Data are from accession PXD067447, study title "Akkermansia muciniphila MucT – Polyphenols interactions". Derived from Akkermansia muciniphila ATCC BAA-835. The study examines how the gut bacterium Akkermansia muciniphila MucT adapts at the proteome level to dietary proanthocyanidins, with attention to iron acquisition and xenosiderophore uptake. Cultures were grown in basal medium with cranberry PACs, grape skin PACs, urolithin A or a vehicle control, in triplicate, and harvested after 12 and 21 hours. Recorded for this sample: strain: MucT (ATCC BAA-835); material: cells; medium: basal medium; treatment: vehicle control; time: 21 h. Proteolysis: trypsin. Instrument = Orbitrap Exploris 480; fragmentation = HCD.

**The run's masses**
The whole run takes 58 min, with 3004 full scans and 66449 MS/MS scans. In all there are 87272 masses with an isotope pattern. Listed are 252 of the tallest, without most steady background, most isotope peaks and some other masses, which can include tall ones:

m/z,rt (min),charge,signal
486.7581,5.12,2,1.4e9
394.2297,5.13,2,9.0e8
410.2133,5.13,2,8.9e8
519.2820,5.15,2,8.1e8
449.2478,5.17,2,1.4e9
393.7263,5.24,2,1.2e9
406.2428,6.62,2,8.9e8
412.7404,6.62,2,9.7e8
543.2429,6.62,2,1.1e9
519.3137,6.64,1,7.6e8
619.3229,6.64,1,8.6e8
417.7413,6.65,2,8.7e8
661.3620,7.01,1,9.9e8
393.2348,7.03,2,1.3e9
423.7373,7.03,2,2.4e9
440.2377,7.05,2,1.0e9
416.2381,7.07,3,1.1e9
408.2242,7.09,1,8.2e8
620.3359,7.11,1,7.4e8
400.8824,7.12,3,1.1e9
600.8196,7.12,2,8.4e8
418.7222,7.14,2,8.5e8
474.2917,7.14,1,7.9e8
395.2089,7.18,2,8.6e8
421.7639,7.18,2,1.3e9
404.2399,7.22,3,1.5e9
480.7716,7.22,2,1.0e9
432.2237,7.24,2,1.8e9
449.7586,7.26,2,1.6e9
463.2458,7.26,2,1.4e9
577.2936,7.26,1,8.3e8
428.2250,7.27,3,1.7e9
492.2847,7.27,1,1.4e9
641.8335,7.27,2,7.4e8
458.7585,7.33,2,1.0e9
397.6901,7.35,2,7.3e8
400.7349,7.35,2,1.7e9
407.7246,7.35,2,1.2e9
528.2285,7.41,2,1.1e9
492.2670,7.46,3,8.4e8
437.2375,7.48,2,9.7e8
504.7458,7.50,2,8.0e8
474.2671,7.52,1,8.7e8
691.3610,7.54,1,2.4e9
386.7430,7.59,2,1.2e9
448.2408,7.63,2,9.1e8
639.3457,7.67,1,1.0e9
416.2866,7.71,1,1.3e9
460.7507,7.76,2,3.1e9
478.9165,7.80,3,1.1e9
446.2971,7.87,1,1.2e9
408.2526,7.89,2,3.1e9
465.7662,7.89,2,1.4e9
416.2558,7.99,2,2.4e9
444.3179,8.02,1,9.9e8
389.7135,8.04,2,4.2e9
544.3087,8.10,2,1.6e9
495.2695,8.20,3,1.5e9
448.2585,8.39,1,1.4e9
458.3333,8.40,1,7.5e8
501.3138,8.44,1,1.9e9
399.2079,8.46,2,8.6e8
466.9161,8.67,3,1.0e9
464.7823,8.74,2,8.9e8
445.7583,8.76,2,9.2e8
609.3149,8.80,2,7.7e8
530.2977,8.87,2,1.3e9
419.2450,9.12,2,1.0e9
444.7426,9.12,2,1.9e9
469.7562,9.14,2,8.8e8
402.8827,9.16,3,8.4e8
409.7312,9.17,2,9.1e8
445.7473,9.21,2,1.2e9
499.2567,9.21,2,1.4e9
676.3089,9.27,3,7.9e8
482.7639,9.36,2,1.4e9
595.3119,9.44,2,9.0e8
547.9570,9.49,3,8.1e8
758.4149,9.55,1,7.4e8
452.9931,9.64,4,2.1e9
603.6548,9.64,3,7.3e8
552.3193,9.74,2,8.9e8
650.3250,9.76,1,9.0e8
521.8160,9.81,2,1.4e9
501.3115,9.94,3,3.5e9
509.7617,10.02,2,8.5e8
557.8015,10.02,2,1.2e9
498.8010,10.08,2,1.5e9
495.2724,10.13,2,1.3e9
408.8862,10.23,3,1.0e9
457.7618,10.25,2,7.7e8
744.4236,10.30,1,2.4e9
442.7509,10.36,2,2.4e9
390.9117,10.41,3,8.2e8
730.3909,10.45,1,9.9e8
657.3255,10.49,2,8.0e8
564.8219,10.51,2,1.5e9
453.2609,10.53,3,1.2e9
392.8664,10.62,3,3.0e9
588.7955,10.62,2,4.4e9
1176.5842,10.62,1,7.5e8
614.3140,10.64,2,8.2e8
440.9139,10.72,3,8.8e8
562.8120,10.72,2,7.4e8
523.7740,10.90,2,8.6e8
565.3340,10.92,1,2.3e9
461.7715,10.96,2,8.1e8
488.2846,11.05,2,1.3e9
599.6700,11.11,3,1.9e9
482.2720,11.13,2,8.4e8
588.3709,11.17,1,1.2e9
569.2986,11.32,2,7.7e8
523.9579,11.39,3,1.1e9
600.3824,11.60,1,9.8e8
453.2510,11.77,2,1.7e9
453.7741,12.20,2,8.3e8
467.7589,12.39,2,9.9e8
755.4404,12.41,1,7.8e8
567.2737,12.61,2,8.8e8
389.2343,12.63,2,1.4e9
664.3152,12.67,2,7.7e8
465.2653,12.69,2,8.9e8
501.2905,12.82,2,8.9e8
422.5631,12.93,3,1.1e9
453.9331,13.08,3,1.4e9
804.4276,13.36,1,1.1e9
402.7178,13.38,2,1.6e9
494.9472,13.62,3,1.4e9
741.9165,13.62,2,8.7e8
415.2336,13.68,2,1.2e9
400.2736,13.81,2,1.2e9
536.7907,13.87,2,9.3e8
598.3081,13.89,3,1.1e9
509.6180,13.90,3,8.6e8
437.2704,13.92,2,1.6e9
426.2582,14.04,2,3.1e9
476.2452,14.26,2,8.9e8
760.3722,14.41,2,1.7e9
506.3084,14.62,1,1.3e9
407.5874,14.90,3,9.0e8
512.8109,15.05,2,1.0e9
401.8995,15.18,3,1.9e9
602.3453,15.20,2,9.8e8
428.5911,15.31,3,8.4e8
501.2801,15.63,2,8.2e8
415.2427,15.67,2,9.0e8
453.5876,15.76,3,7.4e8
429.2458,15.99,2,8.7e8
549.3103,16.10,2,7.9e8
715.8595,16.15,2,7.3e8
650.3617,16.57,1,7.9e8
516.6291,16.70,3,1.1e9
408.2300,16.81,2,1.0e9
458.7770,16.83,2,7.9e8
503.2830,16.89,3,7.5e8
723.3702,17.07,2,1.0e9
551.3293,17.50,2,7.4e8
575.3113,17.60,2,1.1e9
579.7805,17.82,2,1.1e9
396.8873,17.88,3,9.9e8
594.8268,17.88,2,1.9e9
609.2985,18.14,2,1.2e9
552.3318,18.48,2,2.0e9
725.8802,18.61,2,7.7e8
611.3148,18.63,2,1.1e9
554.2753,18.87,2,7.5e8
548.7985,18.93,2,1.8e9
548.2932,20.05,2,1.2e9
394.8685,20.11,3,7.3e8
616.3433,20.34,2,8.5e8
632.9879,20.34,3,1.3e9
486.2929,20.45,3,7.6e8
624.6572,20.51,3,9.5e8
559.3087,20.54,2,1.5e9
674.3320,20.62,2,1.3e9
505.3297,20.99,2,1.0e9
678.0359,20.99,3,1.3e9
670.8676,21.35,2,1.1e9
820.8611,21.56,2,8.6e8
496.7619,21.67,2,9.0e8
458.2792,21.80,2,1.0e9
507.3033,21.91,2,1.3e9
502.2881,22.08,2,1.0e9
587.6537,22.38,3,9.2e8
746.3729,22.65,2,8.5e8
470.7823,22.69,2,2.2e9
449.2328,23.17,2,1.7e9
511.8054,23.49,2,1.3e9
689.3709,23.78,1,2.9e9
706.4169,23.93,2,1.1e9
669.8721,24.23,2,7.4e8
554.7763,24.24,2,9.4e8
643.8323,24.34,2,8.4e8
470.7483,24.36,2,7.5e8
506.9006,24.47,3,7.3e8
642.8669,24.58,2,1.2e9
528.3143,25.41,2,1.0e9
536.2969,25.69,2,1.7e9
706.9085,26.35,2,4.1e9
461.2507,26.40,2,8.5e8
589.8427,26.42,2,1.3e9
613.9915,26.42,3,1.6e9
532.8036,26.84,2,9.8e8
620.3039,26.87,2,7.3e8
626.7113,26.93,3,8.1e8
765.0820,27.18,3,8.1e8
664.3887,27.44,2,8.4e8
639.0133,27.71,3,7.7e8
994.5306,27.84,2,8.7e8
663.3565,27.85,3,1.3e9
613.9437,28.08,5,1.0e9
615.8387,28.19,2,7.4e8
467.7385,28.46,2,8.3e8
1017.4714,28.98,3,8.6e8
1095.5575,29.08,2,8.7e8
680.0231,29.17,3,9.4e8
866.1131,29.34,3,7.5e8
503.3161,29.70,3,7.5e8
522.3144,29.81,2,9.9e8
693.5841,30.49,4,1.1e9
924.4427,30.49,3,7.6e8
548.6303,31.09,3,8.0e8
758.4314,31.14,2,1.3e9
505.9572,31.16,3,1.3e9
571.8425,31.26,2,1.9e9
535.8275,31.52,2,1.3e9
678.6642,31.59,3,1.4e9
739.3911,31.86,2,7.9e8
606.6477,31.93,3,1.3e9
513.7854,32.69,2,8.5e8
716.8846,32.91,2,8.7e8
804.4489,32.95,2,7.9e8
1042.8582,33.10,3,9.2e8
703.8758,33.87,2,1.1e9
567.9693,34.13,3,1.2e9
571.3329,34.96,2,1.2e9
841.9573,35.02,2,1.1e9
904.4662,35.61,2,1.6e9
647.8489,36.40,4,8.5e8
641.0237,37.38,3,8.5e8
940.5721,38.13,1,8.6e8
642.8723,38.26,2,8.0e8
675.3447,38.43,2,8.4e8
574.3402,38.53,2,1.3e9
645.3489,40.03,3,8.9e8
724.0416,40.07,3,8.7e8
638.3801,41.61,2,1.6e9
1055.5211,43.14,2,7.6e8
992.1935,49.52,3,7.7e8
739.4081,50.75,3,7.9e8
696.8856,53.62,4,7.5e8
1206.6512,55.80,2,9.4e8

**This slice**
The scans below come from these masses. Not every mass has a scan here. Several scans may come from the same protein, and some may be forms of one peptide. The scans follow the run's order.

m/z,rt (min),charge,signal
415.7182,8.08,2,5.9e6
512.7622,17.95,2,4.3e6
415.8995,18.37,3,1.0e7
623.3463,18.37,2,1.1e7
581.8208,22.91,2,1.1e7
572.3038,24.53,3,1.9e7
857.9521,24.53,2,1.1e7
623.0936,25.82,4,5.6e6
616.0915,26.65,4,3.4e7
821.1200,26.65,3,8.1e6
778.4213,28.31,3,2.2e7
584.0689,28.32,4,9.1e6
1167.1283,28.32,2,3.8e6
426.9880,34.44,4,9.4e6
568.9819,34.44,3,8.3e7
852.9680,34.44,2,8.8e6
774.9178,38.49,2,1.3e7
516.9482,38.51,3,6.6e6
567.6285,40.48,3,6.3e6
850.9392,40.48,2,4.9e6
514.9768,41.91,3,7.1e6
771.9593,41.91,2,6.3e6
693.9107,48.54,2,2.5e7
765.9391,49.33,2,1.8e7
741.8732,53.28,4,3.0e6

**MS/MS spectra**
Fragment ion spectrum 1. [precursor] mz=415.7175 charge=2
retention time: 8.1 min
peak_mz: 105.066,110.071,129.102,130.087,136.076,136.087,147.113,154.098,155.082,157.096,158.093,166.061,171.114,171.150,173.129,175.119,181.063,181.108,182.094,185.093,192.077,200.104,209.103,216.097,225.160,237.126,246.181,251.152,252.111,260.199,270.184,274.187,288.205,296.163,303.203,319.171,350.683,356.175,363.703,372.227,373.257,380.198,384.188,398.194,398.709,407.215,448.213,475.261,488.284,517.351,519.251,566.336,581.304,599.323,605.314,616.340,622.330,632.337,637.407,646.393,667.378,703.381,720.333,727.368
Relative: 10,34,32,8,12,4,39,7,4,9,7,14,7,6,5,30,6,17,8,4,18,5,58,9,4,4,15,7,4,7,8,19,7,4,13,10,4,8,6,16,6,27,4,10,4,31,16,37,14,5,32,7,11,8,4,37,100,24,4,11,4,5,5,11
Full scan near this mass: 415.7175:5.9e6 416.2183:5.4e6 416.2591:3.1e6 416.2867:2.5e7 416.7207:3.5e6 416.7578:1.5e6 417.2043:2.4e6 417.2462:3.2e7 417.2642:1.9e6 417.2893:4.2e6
Hits:
1) AHFGATAR - 98%
From: 3-deoxy-D-manno-octulosonic acid transferase (Amuc_0474, B2UNU2)
Fragment matches:
y6: 622.330
b2: 209.103
y5: 475.261
imm H: 110.071
y1: 175.119
y7^2+: 380.198
a2: 181.108
b3: 356.175
y1-17: 158.093

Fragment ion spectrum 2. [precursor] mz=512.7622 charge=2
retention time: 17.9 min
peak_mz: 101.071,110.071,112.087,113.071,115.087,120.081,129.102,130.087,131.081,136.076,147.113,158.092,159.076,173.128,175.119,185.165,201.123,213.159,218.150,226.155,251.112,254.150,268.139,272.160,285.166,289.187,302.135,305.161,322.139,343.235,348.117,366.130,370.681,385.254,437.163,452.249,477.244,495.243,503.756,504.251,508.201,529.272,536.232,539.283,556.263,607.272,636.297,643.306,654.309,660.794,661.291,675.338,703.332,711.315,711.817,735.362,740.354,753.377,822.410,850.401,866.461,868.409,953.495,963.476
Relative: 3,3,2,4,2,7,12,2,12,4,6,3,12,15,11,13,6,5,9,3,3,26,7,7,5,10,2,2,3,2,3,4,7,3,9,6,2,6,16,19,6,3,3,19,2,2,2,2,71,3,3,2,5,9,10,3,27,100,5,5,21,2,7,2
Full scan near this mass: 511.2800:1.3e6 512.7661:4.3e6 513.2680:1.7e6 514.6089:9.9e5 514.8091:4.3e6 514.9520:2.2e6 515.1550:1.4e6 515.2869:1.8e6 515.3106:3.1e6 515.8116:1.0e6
Hits:
1) QRPC[Propionamide]FFR - 90%
From: ABC transporter permease (Amuc_0182, B2ULY2)
Fragment matches:
y5: 740.354
parent-17^2+: 504.251
parent-18^2+: 503.756
y1: 175.119
b2-17: 268.139
y5^2+: 370.681
imm F: 120.081
a6: 822.410
b6: 850.401
b2: 285.166
b5: 703.332
y1-17: 158.092
a1: 101.071
y4: 643.306
imm R-17: 112.087
a5: 675.338
y2-17: 305.161
b4: 556.263

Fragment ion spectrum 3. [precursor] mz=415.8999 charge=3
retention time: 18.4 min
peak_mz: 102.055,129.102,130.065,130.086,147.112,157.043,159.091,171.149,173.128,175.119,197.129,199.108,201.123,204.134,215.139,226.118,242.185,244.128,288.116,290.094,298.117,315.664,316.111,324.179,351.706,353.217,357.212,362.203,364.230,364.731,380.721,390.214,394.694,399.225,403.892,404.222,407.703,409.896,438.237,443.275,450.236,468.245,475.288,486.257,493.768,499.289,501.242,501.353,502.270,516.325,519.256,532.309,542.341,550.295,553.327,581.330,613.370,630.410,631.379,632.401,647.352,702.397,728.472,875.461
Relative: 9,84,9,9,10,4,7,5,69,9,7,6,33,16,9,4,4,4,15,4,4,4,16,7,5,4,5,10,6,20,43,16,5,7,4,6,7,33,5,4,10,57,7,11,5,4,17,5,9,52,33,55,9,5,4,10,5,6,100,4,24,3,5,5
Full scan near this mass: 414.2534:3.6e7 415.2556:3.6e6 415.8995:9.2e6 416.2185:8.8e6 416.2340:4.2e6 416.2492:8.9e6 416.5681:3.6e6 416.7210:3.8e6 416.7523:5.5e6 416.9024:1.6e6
Hits:
1) ELKDLKEWGK - 99%
From: ABC transporter permease (Amuc_0182, B2ULY2)
Fragment matches:
y1-18: 129.102
b4-18: 468.245
y6^2+: 380.721
parent-18^3+: 409.896
y4: 519.256
y5: 647.352
y4-18: 501.242
y2: 204.134
y3: 390.214
b4: 486.257
y1: 147.112
b5-18: 581.330
a2: 215.139
y1-17: 130.086
a1: 102.055
imm W: 159.091
y5^2+: 324.179
b9^2+: 550.295
y7^2+: 438.237
y7: 875.461
y8-17^2+: 493.768
y5-17^2+: 315.664
b3-18: 353.217
Probable co-eluting peptide: SLVGLGGTK [z=2] - b2 201.123, b4 357.212, y4 362.203, y5 475.288, y6 532.309, y7 631.379

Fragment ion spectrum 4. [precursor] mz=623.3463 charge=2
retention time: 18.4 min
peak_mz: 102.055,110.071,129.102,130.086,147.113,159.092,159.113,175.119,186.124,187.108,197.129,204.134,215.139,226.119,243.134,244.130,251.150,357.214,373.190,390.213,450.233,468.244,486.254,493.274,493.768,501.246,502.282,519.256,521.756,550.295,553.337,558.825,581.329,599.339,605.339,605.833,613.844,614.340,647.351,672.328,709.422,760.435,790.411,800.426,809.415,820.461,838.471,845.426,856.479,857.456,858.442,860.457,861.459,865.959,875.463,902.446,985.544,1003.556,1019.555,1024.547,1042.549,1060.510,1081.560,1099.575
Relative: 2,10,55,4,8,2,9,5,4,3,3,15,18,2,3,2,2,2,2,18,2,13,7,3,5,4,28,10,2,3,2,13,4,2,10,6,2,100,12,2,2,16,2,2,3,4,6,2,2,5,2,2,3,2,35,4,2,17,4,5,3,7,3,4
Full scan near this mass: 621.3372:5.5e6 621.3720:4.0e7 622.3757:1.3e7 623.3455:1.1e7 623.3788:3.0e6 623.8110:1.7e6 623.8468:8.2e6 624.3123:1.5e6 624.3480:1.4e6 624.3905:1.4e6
Same neutral mass as scan 3, in a different charge state and at about the same time. Shared peaks include that scan's b4, b9^2+, y1, y2, y3, y4, y5 and y7.
Hits:
1) ELKDLKEWGK - 99%
From: ABC transporter permease (Amuc_0182, B2ULY2)
Fragment matches:
parent-18^2+: 614.340
y1-18: 129.102
y7: 875.463
y8^2+: 502.282
y3: 390.213
a2: 215.139
y8: 1003.556
y6: 760.435
y2: 204.134
y9^2+: 558.825
b4-18: 468.244
y5: 647.351
y4: 519.256
y1: 147.113
b4: 486.254
b7-18: 838.471
y7-18: 857.456
y8-17^2+: 493.768
b8-18: 1024.547
y4-18: 501.246
b5-18: 581.329
y1-17: 130.086
b9: 1099.575
y2-18: 186.124
y2-17: 187.108
b9^2+: 550.295
b8: 1042.549
b9-18: 1081.560
b2: 243.134
y8-18^2+: 493.274
b7: 856.479
b6-18: 709.422
b5: 599.339
y3-17: 373.190
y7-17: 858.442
LKD internal: 357.214
KD internal: 244.130
imm W: 159.092
a1: 102.055
y8-18: 985.544

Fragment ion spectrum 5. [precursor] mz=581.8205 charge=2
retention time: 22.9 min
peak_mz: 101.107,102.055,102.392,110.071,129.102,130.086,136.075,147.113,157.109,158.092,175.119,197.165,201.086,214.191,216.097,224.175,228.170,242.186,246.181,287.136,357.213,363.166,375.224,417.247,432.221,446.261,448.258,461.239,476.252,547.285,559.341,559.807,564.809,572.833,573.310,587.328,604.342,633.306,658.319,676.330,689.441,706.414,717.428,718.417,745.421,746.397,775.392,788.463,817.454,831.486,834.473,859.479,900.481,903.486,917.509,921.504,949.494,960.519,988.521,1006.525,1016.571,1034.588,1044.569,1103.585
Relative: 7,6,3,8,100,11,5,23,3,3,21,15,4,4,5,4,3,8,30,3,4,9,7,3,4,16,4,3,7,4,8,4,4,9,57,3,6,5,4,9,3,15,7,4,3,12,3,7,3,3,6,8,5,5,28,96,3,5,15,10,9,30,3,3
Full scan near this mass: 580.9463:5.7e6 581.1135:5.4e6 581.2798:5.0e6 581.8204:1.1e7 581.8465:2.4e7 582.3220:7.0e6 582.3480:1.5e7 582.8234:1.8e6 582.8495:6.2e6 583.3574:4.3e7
Hits:
1) RGGFGTGLLER - 99%
From: 3-deoxy-D-manno-octulosonic acid transferase (Amuc_0474, B2UNU2)
Fragment matches:
parent-17^2+: 573.310
y1: 175.119
b10: 988.521
b8: 746.397
y10: 1006.525
b9: 859.479
imm E: 102.055
b7: 633.306
y2-17: 287.136
y1-18: 157.109
y9: 949.494
a9: 831.486
y1-17: 158.092
y7: 745.421
y3: 417.247
Probable co-eluting peptide: KISQFIAEVK [z=2] - y1 147.113, b2 242.186, y2 246.181, y3 375.224, y4 446.261, y5 559.341, b5 604.342, y6 706.414, b6 717.428, b7 788.463, y7 834.473, b8 917.509, y8 921.504, b9 1016.571, y9 1034.588

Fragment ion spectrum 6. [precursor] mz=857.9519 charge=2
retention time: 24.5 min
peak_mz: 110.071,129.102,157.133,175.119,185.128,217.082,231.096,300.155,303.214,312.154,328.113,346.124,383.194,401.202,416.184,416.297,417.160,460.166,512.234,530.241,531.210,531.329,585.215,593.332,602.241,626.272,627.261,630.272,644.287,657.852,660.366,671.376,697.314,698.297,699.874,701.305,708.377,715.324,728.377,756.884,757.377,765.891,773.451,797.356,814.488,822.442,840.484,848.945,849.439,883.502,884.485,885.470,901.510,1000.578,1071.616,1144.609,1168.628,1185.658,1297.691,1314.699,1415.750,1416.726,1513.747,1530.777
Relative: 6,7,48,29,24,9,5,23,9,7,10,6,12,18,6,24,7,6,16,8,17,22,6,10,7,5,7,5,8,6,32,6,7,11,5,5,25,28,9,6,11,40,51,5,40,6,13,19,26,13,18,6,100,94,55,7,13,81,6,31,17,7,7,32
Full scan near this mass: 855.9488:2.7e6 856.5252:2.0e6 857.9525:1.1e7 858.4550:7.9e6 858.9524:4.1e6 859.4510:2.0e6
Hits:
1) AIDTENAVQLEDLKR - 99%
From: ABC transporter permease (Amuc_0182, B2ULY2)
Fragment matches:
y7: 901.510
y8: 1000.578
y10: 1185.658
y9: 1071.616
y6: 773.451
a2: 157.133
y13^2+: 765.891
y5: 660.366
y13: 1530.777
y11: 1314.699
y1: 175.119
b7: 715.324
parent-17^2+: 849.439
y12^2+: 708.377
y3: 416.297
b2: 185.128
b3: 300.155
y4: 531.329
parent-18^2+: 848.945
y7-17: 884.485
b4: 401.202
y12: 1415.750
b5-18: 512.234
y10-17: 1168.628
y7-18: 883.502
b4-18: 383.194
b7-17: 698.297
y13-17^2+: 757.377
y10^2+: 593.332
DTE-18 internal: 328.113
DT internal: 217.082
y2: 303.214
b5: 530.241
b6: 644.287
y13-17: 1513.747
b6-17: 627.261
b7-18: 697.314
y13-18^2+: 756.884
y11^2+: 657.852
DTE internal: 346.124
DTEN internal: 460.166
TE internal: 231.096
b6-18: 626.272

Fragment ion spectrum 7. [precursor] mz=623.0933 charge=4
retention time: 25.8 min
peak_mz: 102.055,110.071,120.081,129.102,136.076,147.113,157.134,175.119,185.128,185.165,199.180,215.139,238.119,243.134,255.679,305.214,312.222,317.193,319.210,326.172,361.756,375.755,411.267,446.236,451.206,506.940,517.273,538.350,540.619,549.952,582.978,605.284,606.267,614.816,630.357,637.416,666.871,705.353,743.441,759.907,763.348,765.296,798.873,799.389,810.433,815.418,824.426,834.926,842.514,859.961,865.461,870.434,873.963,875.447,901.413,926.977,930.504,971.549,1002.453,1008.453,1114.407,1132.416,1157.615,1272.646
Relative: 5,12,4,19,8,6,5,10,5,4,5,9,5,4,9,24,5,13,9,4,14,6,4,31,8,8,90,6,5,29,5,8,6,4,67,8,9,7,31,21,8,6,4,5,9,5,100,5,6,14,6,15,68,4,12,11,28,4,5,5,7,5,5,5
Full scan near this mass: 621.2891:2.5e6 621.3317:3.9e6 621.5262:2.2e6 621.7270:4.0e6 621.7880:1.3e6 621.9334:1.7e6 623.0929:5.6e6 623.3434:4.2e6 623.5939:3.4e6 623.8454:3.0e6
Hits:
1) RGKPVVLAASTHDGEEVLIAEAAR - 99%
From: 3-deoxy-D-manno-octulosonic acid transferase (Amuc_0474, B2UNU2)
Fragment matches:
b16^2+: 824.426
y5: 517.273
b17^2+: 873.963
y6: 630.357
y4: 446.236
y7: 743.441
b16^3+: 549.952
b18^2+: 930.504
b15^2+: 759.907
y17^2+: 870.434
y3: 317.193
imm H: 110.071
y18^2+: 926.977
y1: 175.119
b13^2+: 666.871
b6^2+: 319.210
b6: 637.416
b15^3+: 506.940
y13^2+: 705.353
b5: 538.350
b7^2+: 375.755
y8: 842.514
b17-17^2+: 865.461
LA internal: 185.128
imm E: 102.055
y15^2+: 799.389
b17^3+: 582.978
b16-18^2+: 815.418
y11: 1157.615
y12: 1272.646
LA-28 internal: 157.134
y16^2+: 834.926
b8^2+: 411.267
y9: 971.549

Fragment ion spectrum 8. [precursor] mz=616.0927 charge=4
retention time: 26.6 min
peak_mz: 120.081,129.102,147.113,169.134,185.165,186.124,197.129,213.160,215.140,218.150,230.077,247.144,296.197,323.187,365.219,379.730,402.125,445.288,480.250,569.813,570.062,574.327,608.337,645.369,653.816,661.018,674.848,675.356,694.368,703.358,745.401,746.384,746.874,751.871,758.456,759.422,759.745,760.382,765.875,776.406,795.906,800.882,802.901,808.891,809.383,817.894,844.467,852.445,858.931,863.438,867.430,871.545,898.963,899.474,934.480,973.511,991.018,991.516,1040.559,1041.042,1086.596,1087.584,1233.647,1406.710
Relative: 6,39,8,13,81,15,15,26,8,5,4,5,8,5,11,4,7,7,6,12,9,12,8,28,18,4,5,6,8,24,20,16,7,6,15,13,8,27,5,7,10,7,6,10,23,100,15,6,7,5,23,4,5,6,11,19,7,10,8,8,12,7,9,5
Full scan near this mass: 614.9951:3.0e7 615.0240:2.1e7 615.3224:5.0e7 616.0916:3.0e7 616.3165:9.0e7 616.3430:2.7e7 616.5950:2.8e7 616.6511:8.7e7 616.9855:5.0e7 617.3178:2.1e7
Hits:
1) GKPVVLAASTHDGEEVLIAEAARK - 99%
From: 3-deoxy-D-manno-octulosonic acid transferase (Amuc_0474, B2UNU2)
Fragment matches:
y1-18: 129.102
y6: 645.369
y14-18^2+: 760.382
b15^2+: 746.384
y7: 758.456
b2: 186.124
y22^3+: 759.422
y5: 574.327
y22^4+: 569.813
y18^2+: 934.480
b4-17: 365.219
b16^2+: 795.906
y19^2+ iso1: 991.516
y22^4+ iso1: 570.062
b13: 1233.647
b13-18^2+: 608.337
y20^2+: 1040.559
PVV internal: 296.197
y1: 147.113
y4: 445.288
y19^2+: 991.018
b17^2+: 852.445
y16^2+: 863.438
y6^2+: 323.187
y17^2+: 898.963
y19^3+: 661.018
y8: 871.545
y7^2+: 379.730
Probable co-eluting peptide: LVDNGDFLEVHKDFAK [z=3] - b2 213.160, y2 218.150, y6 745.401, y7 844.467, y8 973.511, y9 1086.596

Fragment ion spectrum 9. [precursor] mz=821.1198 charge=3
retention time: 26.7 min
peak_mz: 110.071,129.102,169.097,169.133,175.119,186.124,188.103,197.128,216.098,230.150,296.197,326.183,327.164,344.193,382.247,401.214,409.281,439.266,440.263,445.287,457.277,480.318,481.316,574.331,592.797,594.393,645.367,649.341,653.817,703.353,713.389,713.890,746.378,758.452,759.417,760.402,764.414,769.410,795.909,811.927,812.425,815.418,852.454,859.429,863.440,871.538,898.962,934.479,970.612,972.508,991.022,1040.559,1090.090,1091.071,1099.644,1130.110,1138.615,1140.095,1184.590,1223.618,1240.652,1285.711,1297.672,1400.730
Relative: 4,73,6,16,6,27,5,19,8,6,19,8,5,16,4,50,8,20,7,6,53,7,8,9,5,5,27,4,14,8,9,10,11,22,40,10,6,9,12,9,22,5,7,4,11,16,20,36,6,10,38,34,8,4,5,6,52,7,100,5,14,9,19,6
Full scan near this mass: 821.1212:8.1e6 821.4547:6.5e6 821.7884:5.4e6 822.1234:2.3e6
Same neutral mass as scan 8, in a different charge state and at about the same time. Recurring here: that scan's y7, y8, y16^2+, y17^2+, y18^2+, y19^2+, y20^2+ and y22^3+.
Hits:
1) GKPVVLAASTHDGEEVLIAEAARK - 99%
From: 3-deoxy-D-manno-octulosonic acid transferase (Amuc_0474, B2UNU2)
Fragment matches:
y1-18: 129.102
y22^2+: 1138.615
y22^3+: 759.417
y19^2+: 991.022
y18^2+: 934.479
y20^2+: 1040.559
y6: 645.367
b2: 186.124
y7: 758.452
y17^2+: 898.962
PVV internal: 296.197
y8: 871.538
b16^2+: 795.909
b15^2+: 746.378
y16^2+: 863.440
y14-18^2+: 760.402
y14^2+: 769.410
y5: 574.331
y12: 1285.711
y21^2+: 1090.090
PVVL internal: 409.281
b5: 481.316
PVVLA internal: 480.318
b17^2+: 852.454
y4: 445.287
y13: 1400.730
y9: 970.612
b2-17: 169.097
y22-17^2+: 1130.110
y10: 1099.644
b6: 594.393
imm H: 110.071
b4: 382.247

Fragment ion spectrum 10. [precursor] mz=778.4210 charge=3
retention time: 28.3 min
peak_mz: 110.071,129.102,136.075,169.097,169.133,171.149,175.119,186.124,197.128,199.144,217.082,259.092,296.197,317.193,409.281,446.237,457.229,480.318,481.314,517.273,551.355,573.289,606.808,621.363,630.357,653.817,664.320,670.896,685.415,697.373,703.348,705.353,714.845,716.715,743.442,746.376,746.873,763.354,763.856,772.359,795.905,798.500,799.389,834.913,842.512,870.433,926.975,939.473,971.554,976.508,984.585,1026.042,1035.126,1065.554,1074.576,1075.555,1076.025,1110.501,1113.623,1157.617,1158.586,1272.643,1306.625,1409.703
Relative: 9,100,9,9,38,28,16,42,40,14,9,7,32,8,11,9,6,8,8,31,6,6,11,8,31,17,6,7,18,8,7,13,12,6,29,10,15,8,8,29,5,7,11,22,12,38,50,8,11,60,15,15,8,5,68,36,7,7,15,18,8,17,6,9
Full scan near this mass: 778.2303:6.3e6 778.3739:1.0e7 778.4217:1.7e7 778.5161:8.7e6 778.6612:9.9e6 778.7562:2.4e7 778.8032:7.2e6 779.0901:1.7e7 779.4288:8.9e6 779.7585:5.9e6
Relative to scan 9, the neutral mass is about 128.10 Da lighter. The peaks in common include that scan's b2, b5, b15^2+ and b16^2+. Shifted by that mass: scan 9's y4 to 317.193 (y3 here), y5 to 446.237 (y4 here), y6 to 517.273 (y5 here), y7 to 630.357 (y6 here), y8 to 743.442 (y7 here).
Hits:
1) GKPVVLAASTHDGEEVLIAEAAR - 99%
From: 3-deoxy-D-manno-octulosonic acid transferase (Amuc_0474, B2UNU2)
Fragment matches:
y21^2+: 1074.576
y19^2+: 976.508
y18^2+: 926.975
b2: 186.124
PV internal: 197.128
y17^2+: 870.433
PV-28 internal: 169.133
PVV internal: 296.197
y5: 517.273
y6: 630.357
y7: 743.442
VV-28 internal: 171.149
y16^2+: 834.913
y11: 1157.617
y12: 1272.643
y1: 175.119
y20^2+: 1026.042
y14-18^2+: 746.873
VV internal: 199.144
y13^2+: 705.353
y8: 842.512
PVVL internal: 409.281
y9: 971.554
y15^2+: 799.389
b15^2+: 746.376
b2-17: 169.097
imm H: 110.071
y13: 1409.703
y4: 446.237
PVVLA internal: 480.318
b5: 481.314
y3: 317.193
EE internal: 259.092
y21^3+: 716.715
PVVLAA internal: 551.355
b16^2+: 795.905
y21-18^2+: 1065.554
Probable co-eluting peptide: SEVKEWLPVWKR [z=2] - b2 217.082, b5 573.289, y5 685.415, y6 798.500, y7 984.585, y8 1113.623

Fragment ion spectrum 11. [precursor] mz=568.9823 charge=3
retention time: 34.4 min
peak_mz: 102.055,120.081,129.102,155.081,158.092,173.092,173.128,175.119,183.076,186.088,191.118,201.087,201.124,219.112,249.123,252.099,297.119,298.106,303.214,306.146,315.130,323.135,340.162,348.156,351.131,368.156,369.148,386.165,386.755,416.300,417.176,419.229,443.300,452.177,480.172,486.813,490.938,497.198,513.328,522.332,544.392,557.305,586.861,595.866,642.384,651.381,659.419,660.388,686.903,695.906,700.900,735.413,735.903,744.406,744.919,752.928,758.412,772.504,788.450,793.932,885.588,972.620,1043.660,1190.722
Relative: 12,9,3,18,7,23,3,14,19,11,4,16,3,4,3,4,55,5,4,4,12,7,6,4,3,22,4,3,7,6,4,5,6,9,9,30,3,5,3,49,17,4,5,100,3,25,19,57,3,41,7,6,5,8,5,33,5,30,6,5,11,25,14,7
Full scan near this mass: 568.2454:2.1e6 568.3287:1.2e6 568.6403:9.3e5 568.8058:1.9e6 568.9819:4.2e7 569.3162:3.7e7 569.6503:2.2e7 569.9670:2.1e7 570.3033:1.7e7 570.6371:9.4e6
Hits:
1) EANAEFASILDKLKR - 99%
From: 3-deoxy-D-manno-octulosonic acid transferase (Amuc_0474, B2UNU2)
Fragment matches:
y10^2+: 595.866
y11^2+: 660.388
b3-18: 297.119
y9^2+: 522.332
y12^2+: 695.906
y13^2+: 752.928
y8^2+: 486.813
y6: 772.504
y11-18^2+: 651.381
y8: 972.620
a2: 173.092
b4-18: 368.156
y5: 659.419
b2-18: 183.076
y4: 544.392
b2: 201.087
y9: 1043.660
y1: 175.119
b3: 315.130
a1: 102.055
y7: 885.588
AN internal: 186.088
imm F: 120.081
y1-17: 158.092
y10: 1190.722
y6^2+: 386.755
y7^2+: 443.300
y14^2+: 788.450
y3: 416.300
b3-17: 298.106
y10-18^2+: 586.861
b5-18: 497.198
FASI internal: 419.229
FA internal: 219.112
FAS internal: 306.146
y2: 303.214
AEF internal: 348.156
FA-28 internal: 191.118
y12-18^2+: 686.903
y9-18^2+: 513.328
b4: 386.165
SI-28 internal: 173.128
SI internal: 201.124

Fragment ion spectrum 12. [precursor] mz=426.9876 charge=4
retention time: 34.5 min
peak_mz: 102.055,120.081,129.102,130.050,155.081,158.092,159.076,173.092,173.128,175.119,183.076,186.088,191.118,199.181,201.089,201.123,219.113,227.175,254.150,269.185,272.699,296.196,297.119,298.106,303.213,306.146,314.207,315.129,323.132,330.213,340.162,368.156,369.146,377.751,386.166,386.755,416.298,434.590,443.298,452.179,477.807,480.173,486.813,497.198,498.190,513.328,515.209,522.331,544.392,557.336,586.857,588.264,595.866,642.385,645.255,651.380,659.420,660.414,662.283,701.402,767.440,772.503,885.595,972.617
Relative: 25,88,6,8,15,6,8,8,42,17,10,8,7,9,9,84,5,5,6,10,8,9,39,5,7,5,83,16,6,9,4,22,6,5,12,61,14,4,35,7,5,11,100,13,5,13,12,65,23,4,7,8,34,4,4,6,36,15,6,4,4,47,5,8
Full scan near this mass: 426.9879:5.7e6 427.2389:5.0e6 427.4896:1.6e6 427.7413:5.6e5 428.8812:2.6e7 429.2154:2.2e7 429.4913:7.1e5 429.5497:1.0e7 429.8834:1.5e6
Same neutral mass as scan 11, at another charge and at about the same time. Shared peaks include that scan's y6, y6^2+, y7, y7^2+, y8, y8^2+, y9^2+ and y10^2+.
Hits:
1) EANAEFASILDKLKR - 99%
From: 3-deoxy-D-manno-octulosonic acid transferase (Amuc_0474, B2UNU2)
Fragment matches:
y8^2+: 486.813
imm F: 120.081
SI internal: 201.123
SIL internal: 314.207
y9^2+: 522.331
y6^2+: 386.755
y6: 772.503
SI-28 internal: 173.128
b3-18: 297.119
y5: 659.420
y7^2+: 443.298
y10^2+: 595.866
a1: 102.055
y4: 544.392
b4-18: 368.156
y1: 175.119
b3: 315.129
y3: 416.298
y9-18^2+: 513.328
b5-18: 497.198
b5: 515.209
b4: 386.166
b2-18: 183.076
b2: 201.089
y5^2+: 330.213
SIL-18 internal: 296.196
IL-28 internal: 199.181
a2: 173.092
AN internal: 186.088
y8: 972.617
y4^2+: 272.699
AS internal: 159.076
y10-18^2+: 586.857
FA-28 internal: 191.118
y2: 303.213
y1-17: 158.092
b6: 662.283
y11-18^2+: 651.380
FA internal: 219.113
y8-18^2+: 477.807
y7: 885.595
y6-18^2+: 377.751
IL internal: 227.175
b3-17: 298.106
FAS internal: 306.146
b6-17: 645.255

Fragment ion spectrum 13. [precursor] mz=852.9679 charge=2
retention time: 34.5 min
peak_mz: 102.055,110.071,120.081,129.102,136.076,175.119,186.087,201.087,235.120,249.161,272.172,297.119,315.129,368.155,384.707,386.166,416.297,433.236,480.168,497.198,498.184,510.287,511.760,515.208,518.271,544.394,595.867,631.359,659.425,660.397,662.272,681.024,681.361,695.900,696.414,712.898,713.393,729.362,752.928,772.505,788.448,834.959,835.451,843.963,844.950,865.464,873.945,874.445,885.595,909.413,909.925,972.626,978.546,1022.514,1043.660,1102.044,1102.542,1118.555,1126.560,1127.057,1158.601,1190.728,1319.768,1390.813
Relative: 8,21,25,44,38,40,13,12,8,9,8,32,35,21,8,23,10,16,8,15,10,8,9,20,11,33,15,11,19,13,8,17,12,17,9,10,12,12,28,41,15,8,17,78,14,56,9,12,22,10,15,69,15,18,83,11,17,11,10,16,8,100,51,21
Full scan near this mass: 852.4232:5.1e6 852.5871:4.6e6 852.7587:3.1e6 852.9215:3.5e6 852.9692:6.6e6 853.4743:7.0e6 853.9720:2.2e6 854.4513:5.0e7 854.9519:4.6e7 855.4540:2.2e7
Same neutral mass as scan 12, in a different charge state and at about the same time. The peaks in common include scan 12's y1, y3, y4, y5, y6, y7, y8 and y10^2+.
Hits:
1) EANAEFASILDKLKR - 99%
From: 3-deoxy-D-manno-octulosonic acid transferase (Amuc_0474, B2UNU2)
Fragment matches:
y10: 1190.728
y9: 1043.660
parent-18^2+: 843.963
y8: 972.626
y11: 1319.768
y6: 772.505
y1: 175.119
b3: 315.129
y4: 544.394
b3-18: 297.119
y13^2+: 752.928
imm F: 120.081
b4: 386.166
y7: 885.595
b4-18: 368.155
y12: 1390.813
b5: 515.208
y5: 659.425
y12^2+: 695.900
b5-18: 497.198
y14^2+: 788.448
y10^2+: 595.867
y11^2+: 660.397
AN internal: 186.087
b2: 201.087
y3: 416.297
b5-17: 498.184
a1: 102.055
b6: 662.272

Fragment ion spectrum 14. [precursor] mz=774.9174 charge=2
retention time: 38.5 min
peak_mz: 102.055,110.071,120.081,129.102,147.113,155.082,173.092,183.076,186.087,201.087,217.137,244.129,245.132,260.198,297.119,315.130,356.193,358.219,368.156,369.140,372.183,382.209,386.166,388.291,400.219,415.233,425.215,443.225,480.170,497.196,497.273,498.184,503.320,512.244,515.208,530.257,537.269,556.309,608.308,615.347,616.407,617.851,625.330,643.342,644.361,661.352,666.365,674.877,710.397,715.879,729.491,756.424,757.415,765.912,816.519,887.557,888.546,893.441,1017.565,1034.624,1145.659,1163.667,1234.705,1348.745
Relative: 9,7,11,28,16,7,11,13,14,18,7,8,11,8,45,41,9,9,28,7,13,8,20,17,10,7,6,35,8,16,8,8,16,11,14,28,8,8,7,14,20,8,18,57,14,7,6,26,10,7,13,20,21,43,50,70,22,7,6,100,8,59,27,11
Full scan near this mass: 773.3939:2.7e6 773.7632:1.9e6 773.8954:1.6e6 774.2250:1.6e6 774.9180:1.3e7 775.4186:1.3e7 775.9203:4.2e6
Compared with scan 13, this peptide measures about 156.10 Da lighter. Recurring here: that scan's b2, b3, b4 and b5. Shifted by that mass: scan 13's y3 to 260.198 (y2 here), y4 to 388.291 (y3 here), y5 to 503.320 (y4 here), y6 to 616.407 (y5 here), y7 to 729.491 (y6 here).
Hits:
1) EANAEFASILDKLK - 99%
From: 3-deoxy-D-manno-octulosonic acid transferase (Amuc_0474, B2UNU2)
Fragment matches:
y9: 1034.624
y8: 887.557
y10: 1163.667
y7: 816.519
b3-18: 297.119
parent-18^2+: 765.912
b3: 315.130
y1-18: 129.102
b4-18: 368.156
y11: 1234.705
y12^2+: 674.877
y5: 616.407
b4: 386.166
b2: 201.087
y3: 388.291
y4: 503.320
b5-18: 497.196
y1: 147.113
AN internal: 186.087
b5: 515.208
b2-18: 183.076
y6: 729.491
a2: 173.092
y12: 1348.745
imm F: 120.081
y13^2+: 710.397
a1: 102.055
y10-18: 1145.659
y2: 260.198
DK internal: 244.129
b5-17: 498.184
y11^2+: 617.851
b4-17: 369.140
y12-17^2+: 666.365

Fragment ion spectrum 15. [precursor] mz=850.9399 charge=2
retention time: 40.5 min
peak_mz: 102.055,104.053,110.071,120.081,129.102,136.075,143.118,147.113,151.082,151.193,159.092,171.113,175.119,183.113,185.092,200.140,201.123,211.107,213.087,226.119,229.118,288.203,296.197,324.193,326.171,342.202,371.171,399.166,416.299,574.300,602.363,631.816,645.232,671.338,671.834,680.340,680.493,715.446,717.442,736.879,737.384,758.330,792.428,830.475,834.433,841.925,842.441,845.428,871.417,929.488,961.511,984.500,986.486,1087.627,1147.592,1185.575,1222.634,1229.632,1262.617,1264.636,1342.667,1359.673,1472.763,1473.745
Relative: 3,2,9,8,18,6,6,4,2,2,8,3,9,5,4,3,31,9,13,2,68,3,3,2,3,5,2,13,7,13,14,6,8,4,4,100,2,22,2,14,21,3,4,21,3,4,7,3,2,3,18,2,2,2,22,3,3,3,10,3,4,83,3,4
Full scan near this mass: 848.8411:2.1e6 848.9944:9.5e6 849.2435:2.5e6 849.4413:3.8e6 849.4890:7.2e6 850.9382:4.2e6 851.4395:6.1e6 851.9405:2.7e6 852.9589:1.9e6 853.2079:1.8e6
Hits:
1) EVIPDWMDLGEKLR - 99%
From: ABC transporter permease (Amuc_0182, B2ULY2)
Fragment matches:
y11^2+: 680.340
y11: 1359.673
b2: 229.118
a2: 201.123
y6: 715.446
y9: 1147.592
y7: 830.475
y12^2+ iso1: 737.384
y8: 961.511
y5: 602.363
y12^2+: 736.879
y9^2+: 574.300
PDW internal: 399.166
PD internal: 213.087
y10: 1262.617
y1: 175.119
b2-18: 211.107
PDWMD internal: 645.232
imm W: 159.092
y3: 416.299
LG-28 internal: 143.118
y10^2+: 631.816
b3: 342.202
y11-17^2+: 671.834
parent-18^2+: 841.925
y11-18^2+: 671.338
PD-28 internal: 185.092
IPD internal: 326.171
LG internal: 171.113
a1: 102.055
y12: 1472.763
y2: 288.203
b3-18: 324.193
imm M: 104.053

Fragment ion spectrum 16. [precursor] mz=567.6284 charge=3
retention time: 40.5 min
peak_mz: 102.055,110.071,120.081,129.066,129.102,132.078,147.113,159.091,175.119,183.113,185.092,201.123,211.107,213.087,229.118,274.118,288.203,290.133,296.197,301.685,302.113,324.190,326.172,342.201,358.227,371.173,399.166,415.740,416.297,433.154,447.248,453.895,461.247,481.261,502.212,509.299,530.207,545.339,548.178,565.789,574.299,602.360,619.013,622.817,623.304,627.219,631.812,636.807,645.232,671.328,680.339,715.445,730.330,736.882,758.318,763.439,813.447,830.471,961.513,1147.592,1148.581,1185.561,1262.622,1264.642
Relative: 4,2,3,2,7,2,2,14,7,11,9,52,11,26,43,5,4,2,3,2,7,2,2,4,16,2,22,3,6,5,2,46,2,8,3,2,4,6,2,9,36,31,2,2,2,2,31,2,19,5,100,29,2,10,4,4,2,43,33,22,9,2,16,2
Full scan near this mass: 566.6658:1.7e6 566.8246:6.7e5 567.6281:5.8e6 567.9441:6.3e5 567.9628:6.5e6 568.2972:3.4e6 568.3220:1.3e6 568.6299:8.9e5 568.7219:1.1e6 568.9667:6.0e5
The same neutral mass as scan 15, at another charge and at about the same time. Recurring here: that scan's y7, y8, y9, y9^2+, y10, y10^2+, y11^2+ and y12^2+.
Hits:
1) EVIPDWMDLGEKLR - 99%
From: ABC transporter permease (Amuc_0182, B2ULY2)
Fragment matches:
y11^2+: 680.339
a2: 201.123
y11^3+: 453.895
b2: 229.118
y7: 830.471
y9^2+: 574.299
y8: 961.513
y5: 602.360
y10^2+: 631.812
y6: 715.445
PD internal: 213.087
PDW internal: 399.166
y9: 1147.592
PDWMD internal: 645.232
y6^2+: 358.227
y10: 1262.622
imm W: 159.091
b2-18: 211.107
y12^2+: 736.882
y9-17^2+: 565.789
PD-28 internal: 185.092
y8^2+: 481.261
y1: 175.119
DW internal: 302.113
y3: 416.297
y4: 545.339
DW-28 internal: 274.118
y11-18^2+: 671.328
DWM internal: 433.154
y2: 288.203
PDWM internal: 530.207
b3: 342.201
PDWMDL internal: 758.318
a1: 102.055
y7^2+: 415.740
DWMD internal: 548.178
y7-17: 813.447
y5^2+: 301.685
IPD internal: 326.172
b3-18: 324.190
y10-17^2+: 623.304

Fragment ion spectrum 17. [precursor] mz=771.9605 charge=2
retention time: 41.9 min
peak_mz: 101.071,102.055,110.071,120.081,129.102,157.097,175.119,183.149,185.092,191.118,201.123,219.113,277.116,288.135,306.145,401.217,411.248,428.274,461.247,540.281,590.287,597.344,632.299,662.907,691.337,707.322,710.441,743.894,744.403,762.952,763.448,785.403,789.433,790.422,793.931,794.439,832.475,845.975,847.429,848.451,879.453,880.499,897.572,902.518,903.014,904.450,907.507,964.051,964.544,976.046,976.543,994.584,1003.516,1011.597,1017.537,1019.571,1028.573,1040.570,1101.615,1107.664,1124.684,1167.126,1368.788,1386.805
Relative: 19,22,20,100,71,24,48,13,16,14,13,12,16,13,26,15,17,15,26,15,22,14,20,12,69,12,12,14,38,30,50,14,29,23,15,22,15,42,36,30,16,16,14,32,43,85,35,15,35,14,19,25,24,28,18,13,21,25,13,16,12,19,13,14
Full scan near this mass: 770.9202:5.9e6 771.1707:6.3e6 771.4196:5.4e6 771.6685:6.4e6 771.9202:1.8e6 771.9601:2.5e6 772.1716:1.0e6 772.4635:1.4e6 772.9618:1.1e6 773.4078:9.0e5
Hits:
1) AFSLLNGLLSVPRR - 99%
From: ABC transporter permease (Amuc_0182, B2ULY2)
Fragment matches:
imm F: 120.081
parent-17^2+: 763.448
y1: 175.119
parent-18^2+: 762.952
y9: 1011.597
b3: 306.145
y9-17: 994.584
y3-17: 411.248
y10-17: 1107.664
y3: 428.274
b4-18: 401.217
y5-17: 597.344
a2: 191.118
y8: 897.572
b3-18: 288.135
b13: 1368.788
y12^2+: 662.907
b2: 219.113
y6-17: 710.441
y10: 1124.684
Probable co-eluting peptide: GKGAVEGWVAVVRPGNILFEVGGVTESQAR [z=4] - y4 461.247, y5 590.287, y6 691.337, y8 847.429, y9 904.450, y10 1003.516

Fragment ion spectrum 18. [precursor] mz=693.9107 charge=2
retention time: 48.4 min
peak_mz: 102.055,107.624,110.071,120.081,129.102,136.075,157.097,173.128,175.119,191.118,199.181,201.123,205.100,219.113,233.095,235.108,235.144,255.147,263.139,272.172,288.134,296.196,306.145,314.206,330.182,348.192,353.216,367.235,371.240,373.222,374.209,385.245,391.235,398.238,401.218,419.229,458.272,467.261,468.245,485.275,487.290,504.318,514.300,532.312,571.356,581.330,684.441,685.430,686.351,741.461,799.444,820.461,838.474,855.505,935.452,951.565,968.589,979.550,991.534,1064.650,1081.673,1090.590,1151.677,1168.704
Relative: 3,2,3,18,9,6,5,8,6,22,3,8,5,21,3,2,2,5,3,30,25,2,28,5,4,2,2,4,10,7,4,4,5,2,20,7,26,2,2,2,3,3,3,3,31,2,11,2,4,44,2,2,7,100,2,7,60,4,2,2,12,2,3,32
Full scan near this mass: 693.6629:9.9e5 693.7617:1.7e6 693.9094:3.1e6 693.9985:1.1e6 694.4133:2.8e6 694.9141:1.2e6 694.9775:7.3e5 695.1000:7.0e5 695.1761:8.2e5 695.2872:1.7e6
Against scan 17, the neutral mass is about 156.10 Da lighter. Shared peaks include that scan's b2, b3 and y1. Shifted by that mass: scan 17's y3 to 272.172 (y2 here), y8 to 741.461 (y7 here), y9 to 855.505 (y8 here), y10 to 968.589 (y9 here).
Hits:
1) AFSLLNGLLSVPR - 99%
From: ABC transporter permease (Amuc_0182, B2ULY2)
Fragment matches:
y8: 855.505
y9: 968.589
y7: 741.461
y11: 1168.704
y5: 571.356
y2: 272.172
b3: 306.145
y4: 458.272
b3-18: 288.134
a2: 191.118
b2: 219.113
b4-18: 401.218
imm F: 120.081
y10: 1081.673
y6: 684.441
y3: 371.240
SL-28 internal: 173.128
SL internal: 201.123
b4: 419.229
y9-17: 951.565
y8-17: 838.474
y1: 175.119
y2-17: 255.147
a4: 391.235
SLL internal: 314.206
FSL-18 internal: 330.182
b7-17: 686.351
a5: 504.318
y11-17: 1151.677
b5: 532.312
b5-18: 514.300
FS internal: 235.108
LLNG internal: 398.238
FSL internal: 348.192
SLL-18 internal: 296.196
y10-17: 1064.650

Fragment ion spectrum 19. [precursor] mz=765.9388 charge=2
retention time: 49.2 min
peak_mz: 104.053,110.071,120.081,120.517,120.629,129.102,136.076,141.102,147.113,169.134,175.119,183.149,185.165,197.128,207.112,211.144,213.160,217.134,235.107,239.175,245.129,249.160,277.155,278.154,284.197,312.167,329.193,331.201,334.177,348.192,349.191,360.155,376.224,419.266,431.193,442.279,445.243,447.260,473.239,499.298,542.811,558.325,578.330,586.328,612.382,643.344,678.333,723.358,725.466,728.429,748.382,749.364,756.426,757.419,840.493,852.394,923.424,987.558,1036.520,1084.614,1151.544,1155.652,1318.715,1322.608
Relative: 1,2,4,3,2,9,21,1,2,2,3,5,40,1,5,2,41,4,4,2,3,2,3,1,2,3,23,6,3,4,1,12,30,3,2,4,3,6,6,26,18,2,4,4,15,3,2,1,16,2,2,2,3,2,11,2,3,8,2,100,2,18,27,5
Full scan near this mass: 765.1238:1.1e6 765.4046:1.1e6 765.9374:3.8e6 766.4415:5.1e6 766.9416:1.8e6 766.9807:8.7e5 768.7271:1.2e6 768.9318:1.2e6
Hits:
1) VIYAPFDLLGLPGR - 99%
From: 3-deoxy-D-manno-octulosonic acid transferase (Amuc_0474, B2UNU2)
Fragment matches:
y10: 1084.614
b2: 213.160
a2: 185.165
b3: 376.224
y12: 1318.715
y5: 499.298
y3: 329.193
imm Y: 136.076
y11: 1155.652
y10^2+: 542.811
y7: 725.466
y6: 612.382
PFD internal: 360.155
y8: 840.493
y9: 987.558
PFDL internal: 473.239
b4: 447.260
LP-28 internal: 183.149
YA-28 internal: 207.112
y4: 442.279
YA internal: 235.107
IYA internal: 348.192
PF-28 internal: 217.134
y11^2+: 578.330
imm F: 120.081
a4: 419.266
PF internal: 245.129
y3-17: 312.167
y1: 175.119
IY internal: 277.155
IYAP internal: 445.243
PFDLLG internal: 643.344
IY-28 internal: 249.160
LLG internal: 284.197
LP internal: 211.144
APFD internal: 431.193
parent-17^2+: 757.419

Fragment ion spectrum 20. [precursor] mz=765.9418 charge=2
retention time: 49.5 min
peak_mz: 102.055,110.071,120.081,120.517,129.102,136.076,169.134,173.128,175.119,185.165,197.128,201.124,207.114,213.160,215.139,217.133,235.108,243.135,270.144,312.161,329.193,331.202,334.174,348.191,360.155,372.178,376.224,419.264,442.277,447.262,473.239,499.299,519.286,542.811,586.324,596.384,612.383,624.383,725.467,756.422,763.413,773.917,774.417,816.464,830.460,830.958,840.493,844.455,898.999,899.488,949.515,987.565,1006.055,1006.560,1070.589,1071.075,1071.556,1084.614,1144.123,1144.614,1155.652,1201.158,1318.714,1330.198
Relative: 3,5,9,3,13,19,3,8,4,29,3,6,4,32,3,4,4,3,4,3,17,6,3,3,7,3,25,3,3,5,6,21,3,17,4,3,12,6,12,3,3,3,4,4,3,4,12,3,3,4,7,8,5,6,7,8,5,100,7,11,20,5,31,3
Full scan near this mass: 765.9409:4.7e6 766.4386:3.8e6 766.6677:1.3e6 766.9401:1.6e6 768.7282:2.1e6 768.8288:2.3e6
Same precursor as scan 19 and at about the same time. Recurring here: scan 19's y6, y7, y8, y9, y10, y10^2+, y11 and y12.
Hits:
1) VIYAPFDLLGLPGR - 99%
From: 3-deoxy-D-manno-octulosonic acid transferase (Amuc_0474, B2UNU2)
Fragment matches:
y10: 1084.614
b2: 213.160
y12: 1318.714
a2: 185.165
b3: 376.224
y5: 499.299
y11: 1155.652
imm Y: 136.076
y3: 329.193
y10^2+: 542.811
y7: 725.467
y8: 840.493
y6: 612.383
imm F: 120.081
y9: 987.565
PFD internal: 360.155
PFDL internal: 473.239
b4: 447.262
PFDLL internal: 586.324
YA-28 internal: 207.114
y1: 175.119
YA internal: 235.108
IYA internal: 348.191
y4: 442.277
a4: 419.264

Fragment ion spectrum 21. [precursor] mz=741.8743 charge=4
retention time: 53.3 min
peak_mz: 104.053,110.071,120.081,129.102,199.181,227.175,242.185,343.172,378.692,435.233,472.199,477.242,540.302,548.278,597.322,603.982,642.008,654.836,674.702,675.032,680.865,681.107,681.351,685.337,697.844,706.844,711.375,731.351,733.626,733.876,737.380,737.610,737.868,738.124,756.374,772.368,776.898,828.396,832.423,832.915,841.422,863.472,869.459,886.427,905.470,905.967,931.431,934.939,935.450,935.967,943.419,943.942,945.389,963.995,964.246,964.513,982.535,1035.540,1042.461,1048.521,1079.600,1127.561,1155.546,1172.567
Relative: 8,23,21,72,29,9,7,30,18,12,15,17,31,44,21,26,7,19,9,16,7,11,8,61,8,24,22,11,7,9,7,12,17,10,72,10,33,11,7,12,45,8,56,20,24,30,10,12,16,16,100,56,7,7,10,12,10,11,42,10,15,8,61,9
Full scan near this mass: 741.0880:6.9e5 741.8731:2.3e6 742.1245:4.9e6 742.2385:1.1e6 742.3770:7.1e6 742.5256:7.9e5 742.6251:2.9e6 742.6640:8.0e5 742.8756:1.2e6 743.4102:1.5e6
Hits:
1) [Delta:H(2)C(2)]-CDENRLADVLKEMLDNPLLAHAQSSR - 70%
2) other - 30%
From: 3-deoxy-D-manno-octulosonic acid transferase (Amuc_0474, B2UNU2), if the peptide is right
Fragment matches:
y7: 756.374
b10: 1155.546
y6: 685.337
y8: 869.459
y15^2+: 841.422
y5: 548.278
b9: 1042.461
y14^2+: 776.898
y10^2+: 540.302
y6^2+: 343.172
y16^2+ iso1: 905.967
LL-28 internal: 199.181
y16^3+: 603.982
y16^2+: 905.470
b12^2+: 706.844
imm H: 110.071
y13^2+: 711.375
y11^2+: 597.322
b15^2+: 886.427
y12^2+: 654.836
y7^2+: 378.692
y4: 477.242
parent-17^4+ iso1: 737.868
y18^3+ iso1: 675.032
b8^2+: 472.199
y10: 1079.600
parent-17^4+: 737.610
y8^2+: 435.233
b16-17^2+: 934.939
y15-17^2+: 832.915
y9: 982.535
b13^2+: 772.368
parent-17^4+ iso2: 738.124
b18^2+: 1048.521
LL internal: 227.175
y18^3+: 674.702
b12-18^2+: 697.844
imm M: 104.053
LK internal: 242.185
y15-18^2+: 832.423

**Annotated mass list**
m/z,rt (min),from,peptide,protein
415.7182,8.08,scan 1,AHFGATAR,3-deoxy-D-manno-octulosonic acid transferase (B2UNU2)
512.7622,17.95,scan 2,QRPC[Propionamide]FFR,ABC transporter permease (B2ULY2)
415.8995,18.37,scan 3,ELKDLKEWGK,ABC transporter permease (B2ULY2)
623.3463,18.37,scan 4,ELKDLKEWGK,ABC transporter permease (B2ULY2)
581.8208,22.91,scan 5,RGGFGTGLLER,3-deoxy-D-manno-octulosonic acid transferase (B2UNU2)
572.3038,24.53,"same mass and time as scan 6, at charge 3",AIDTENAVQLEDLKR,ABC transporter permease (B2ULY2)
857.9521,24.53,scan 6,AIDTENAVQLEDLKR,ABC transporter permease (B2ULY2)
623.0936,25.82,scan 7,RGKPVVLAASTHDGEEVLIAEAAR,3-deoxy-D-manno-octulosonic acid transferase (B2UNU2)
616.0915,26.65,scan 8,GKPVVLAASTHDGEEVLIAEAARK,3-deoxy-D-manno-octulosonic acid transferase (B2UNU2)
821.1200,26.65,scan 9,GKPVVLAASTHDGEEVLIAEAARK,3-deoxy-D-manno-octulosonic acid transferase (B2UNU2)
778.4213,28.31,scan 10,GKPVVLAASTHDGEEVLIAEAAR,3-deoxy-D-manno-octulosonic acid transferase (B2UNU2)
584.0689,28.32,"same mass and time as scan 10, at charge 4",GKPVVLAASTHDGEEVLIAEAAR,3-deoxy-D-manno-octulosonic acid transferase (B2UNU2)
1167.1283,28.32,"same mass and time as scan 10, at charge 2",GKPVVLAASTHDGEEVLIAEAAR,3-deoxy-D-manno-octulosonic acid transferase (B2UNU2)
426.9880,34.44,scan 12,EANAEFASILDKLKR,3-deoxy-D-manno-octulosonic acid transferase (B2UNU2)
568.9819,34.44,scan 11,EANAEFASILDKLKR,3-deoxy-D-manno-octulosonic acid transferase (B2UNU2)
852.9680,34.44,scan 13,EANAEFASILDKLKR,3-deoxy-D-manno-octulosonic acid transferase (B2UNU2)
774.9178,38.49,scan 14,EANAEFASILDKLK,3-deoxy-D-manno-octulosonic acid transferase (B2UNU2)
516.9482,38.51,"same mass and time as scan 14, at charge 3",EANAEFASILDKLK,3-deoxy-D-manno-octulosonic acid transferase (B2UNU2)
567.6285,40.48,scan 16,EVIPDWMDLGEKLR,ABC transporter permease (B2ULY2)
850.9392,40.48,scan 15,EVIPDWMDLGEKLR,ABC transporter permease (B2ULY2)
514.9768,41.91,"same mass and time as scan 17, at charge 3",AFSLLNGLLSVPRR,ABC transporter permease (B2ULY2)
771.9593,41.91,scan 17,AFSLLNGLLSVPRR,ABC transporter permease (B2ULY2)
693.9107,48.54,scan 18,AFSLLNGLLSVPR,ABC transporter permease (B2ULY2)
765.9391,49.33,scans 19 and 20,VIYAPFDLLGLPGR,3-deoxy-D-manno-octulosonic acid transferase (B2UNU2)
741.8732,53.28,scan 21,[Delta:H(2)C(2)]-CDENRLADVLKEMLDNPLLAHAQSSR (uncertain),"3-deoxy-D-manno-octulosonic acid transferase (B2UNU2), if the peptide is right"

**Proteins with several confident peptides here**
- Scans 1, 5, 7, 8, 9, 10, 11, 12, 13, 14, 19 and 20: 8 peptides of 3-deoxy-D-manno-octulosonic acid transferase (Amuc_0474, B2UNU2). These scans cover residues 32-42, 109-122, 224-262 and 408-415 of its 428 residues. Scan 21 may belong here too.
- Scans 2, 3, 4, 6, 15, 16, 17 and 18: 6 peptides of ABC transporter permease (Amuc_0182, B2ULY2). These scans cover residues 80-93, 117-138, 201-210 and 229-242 of its 541 residues.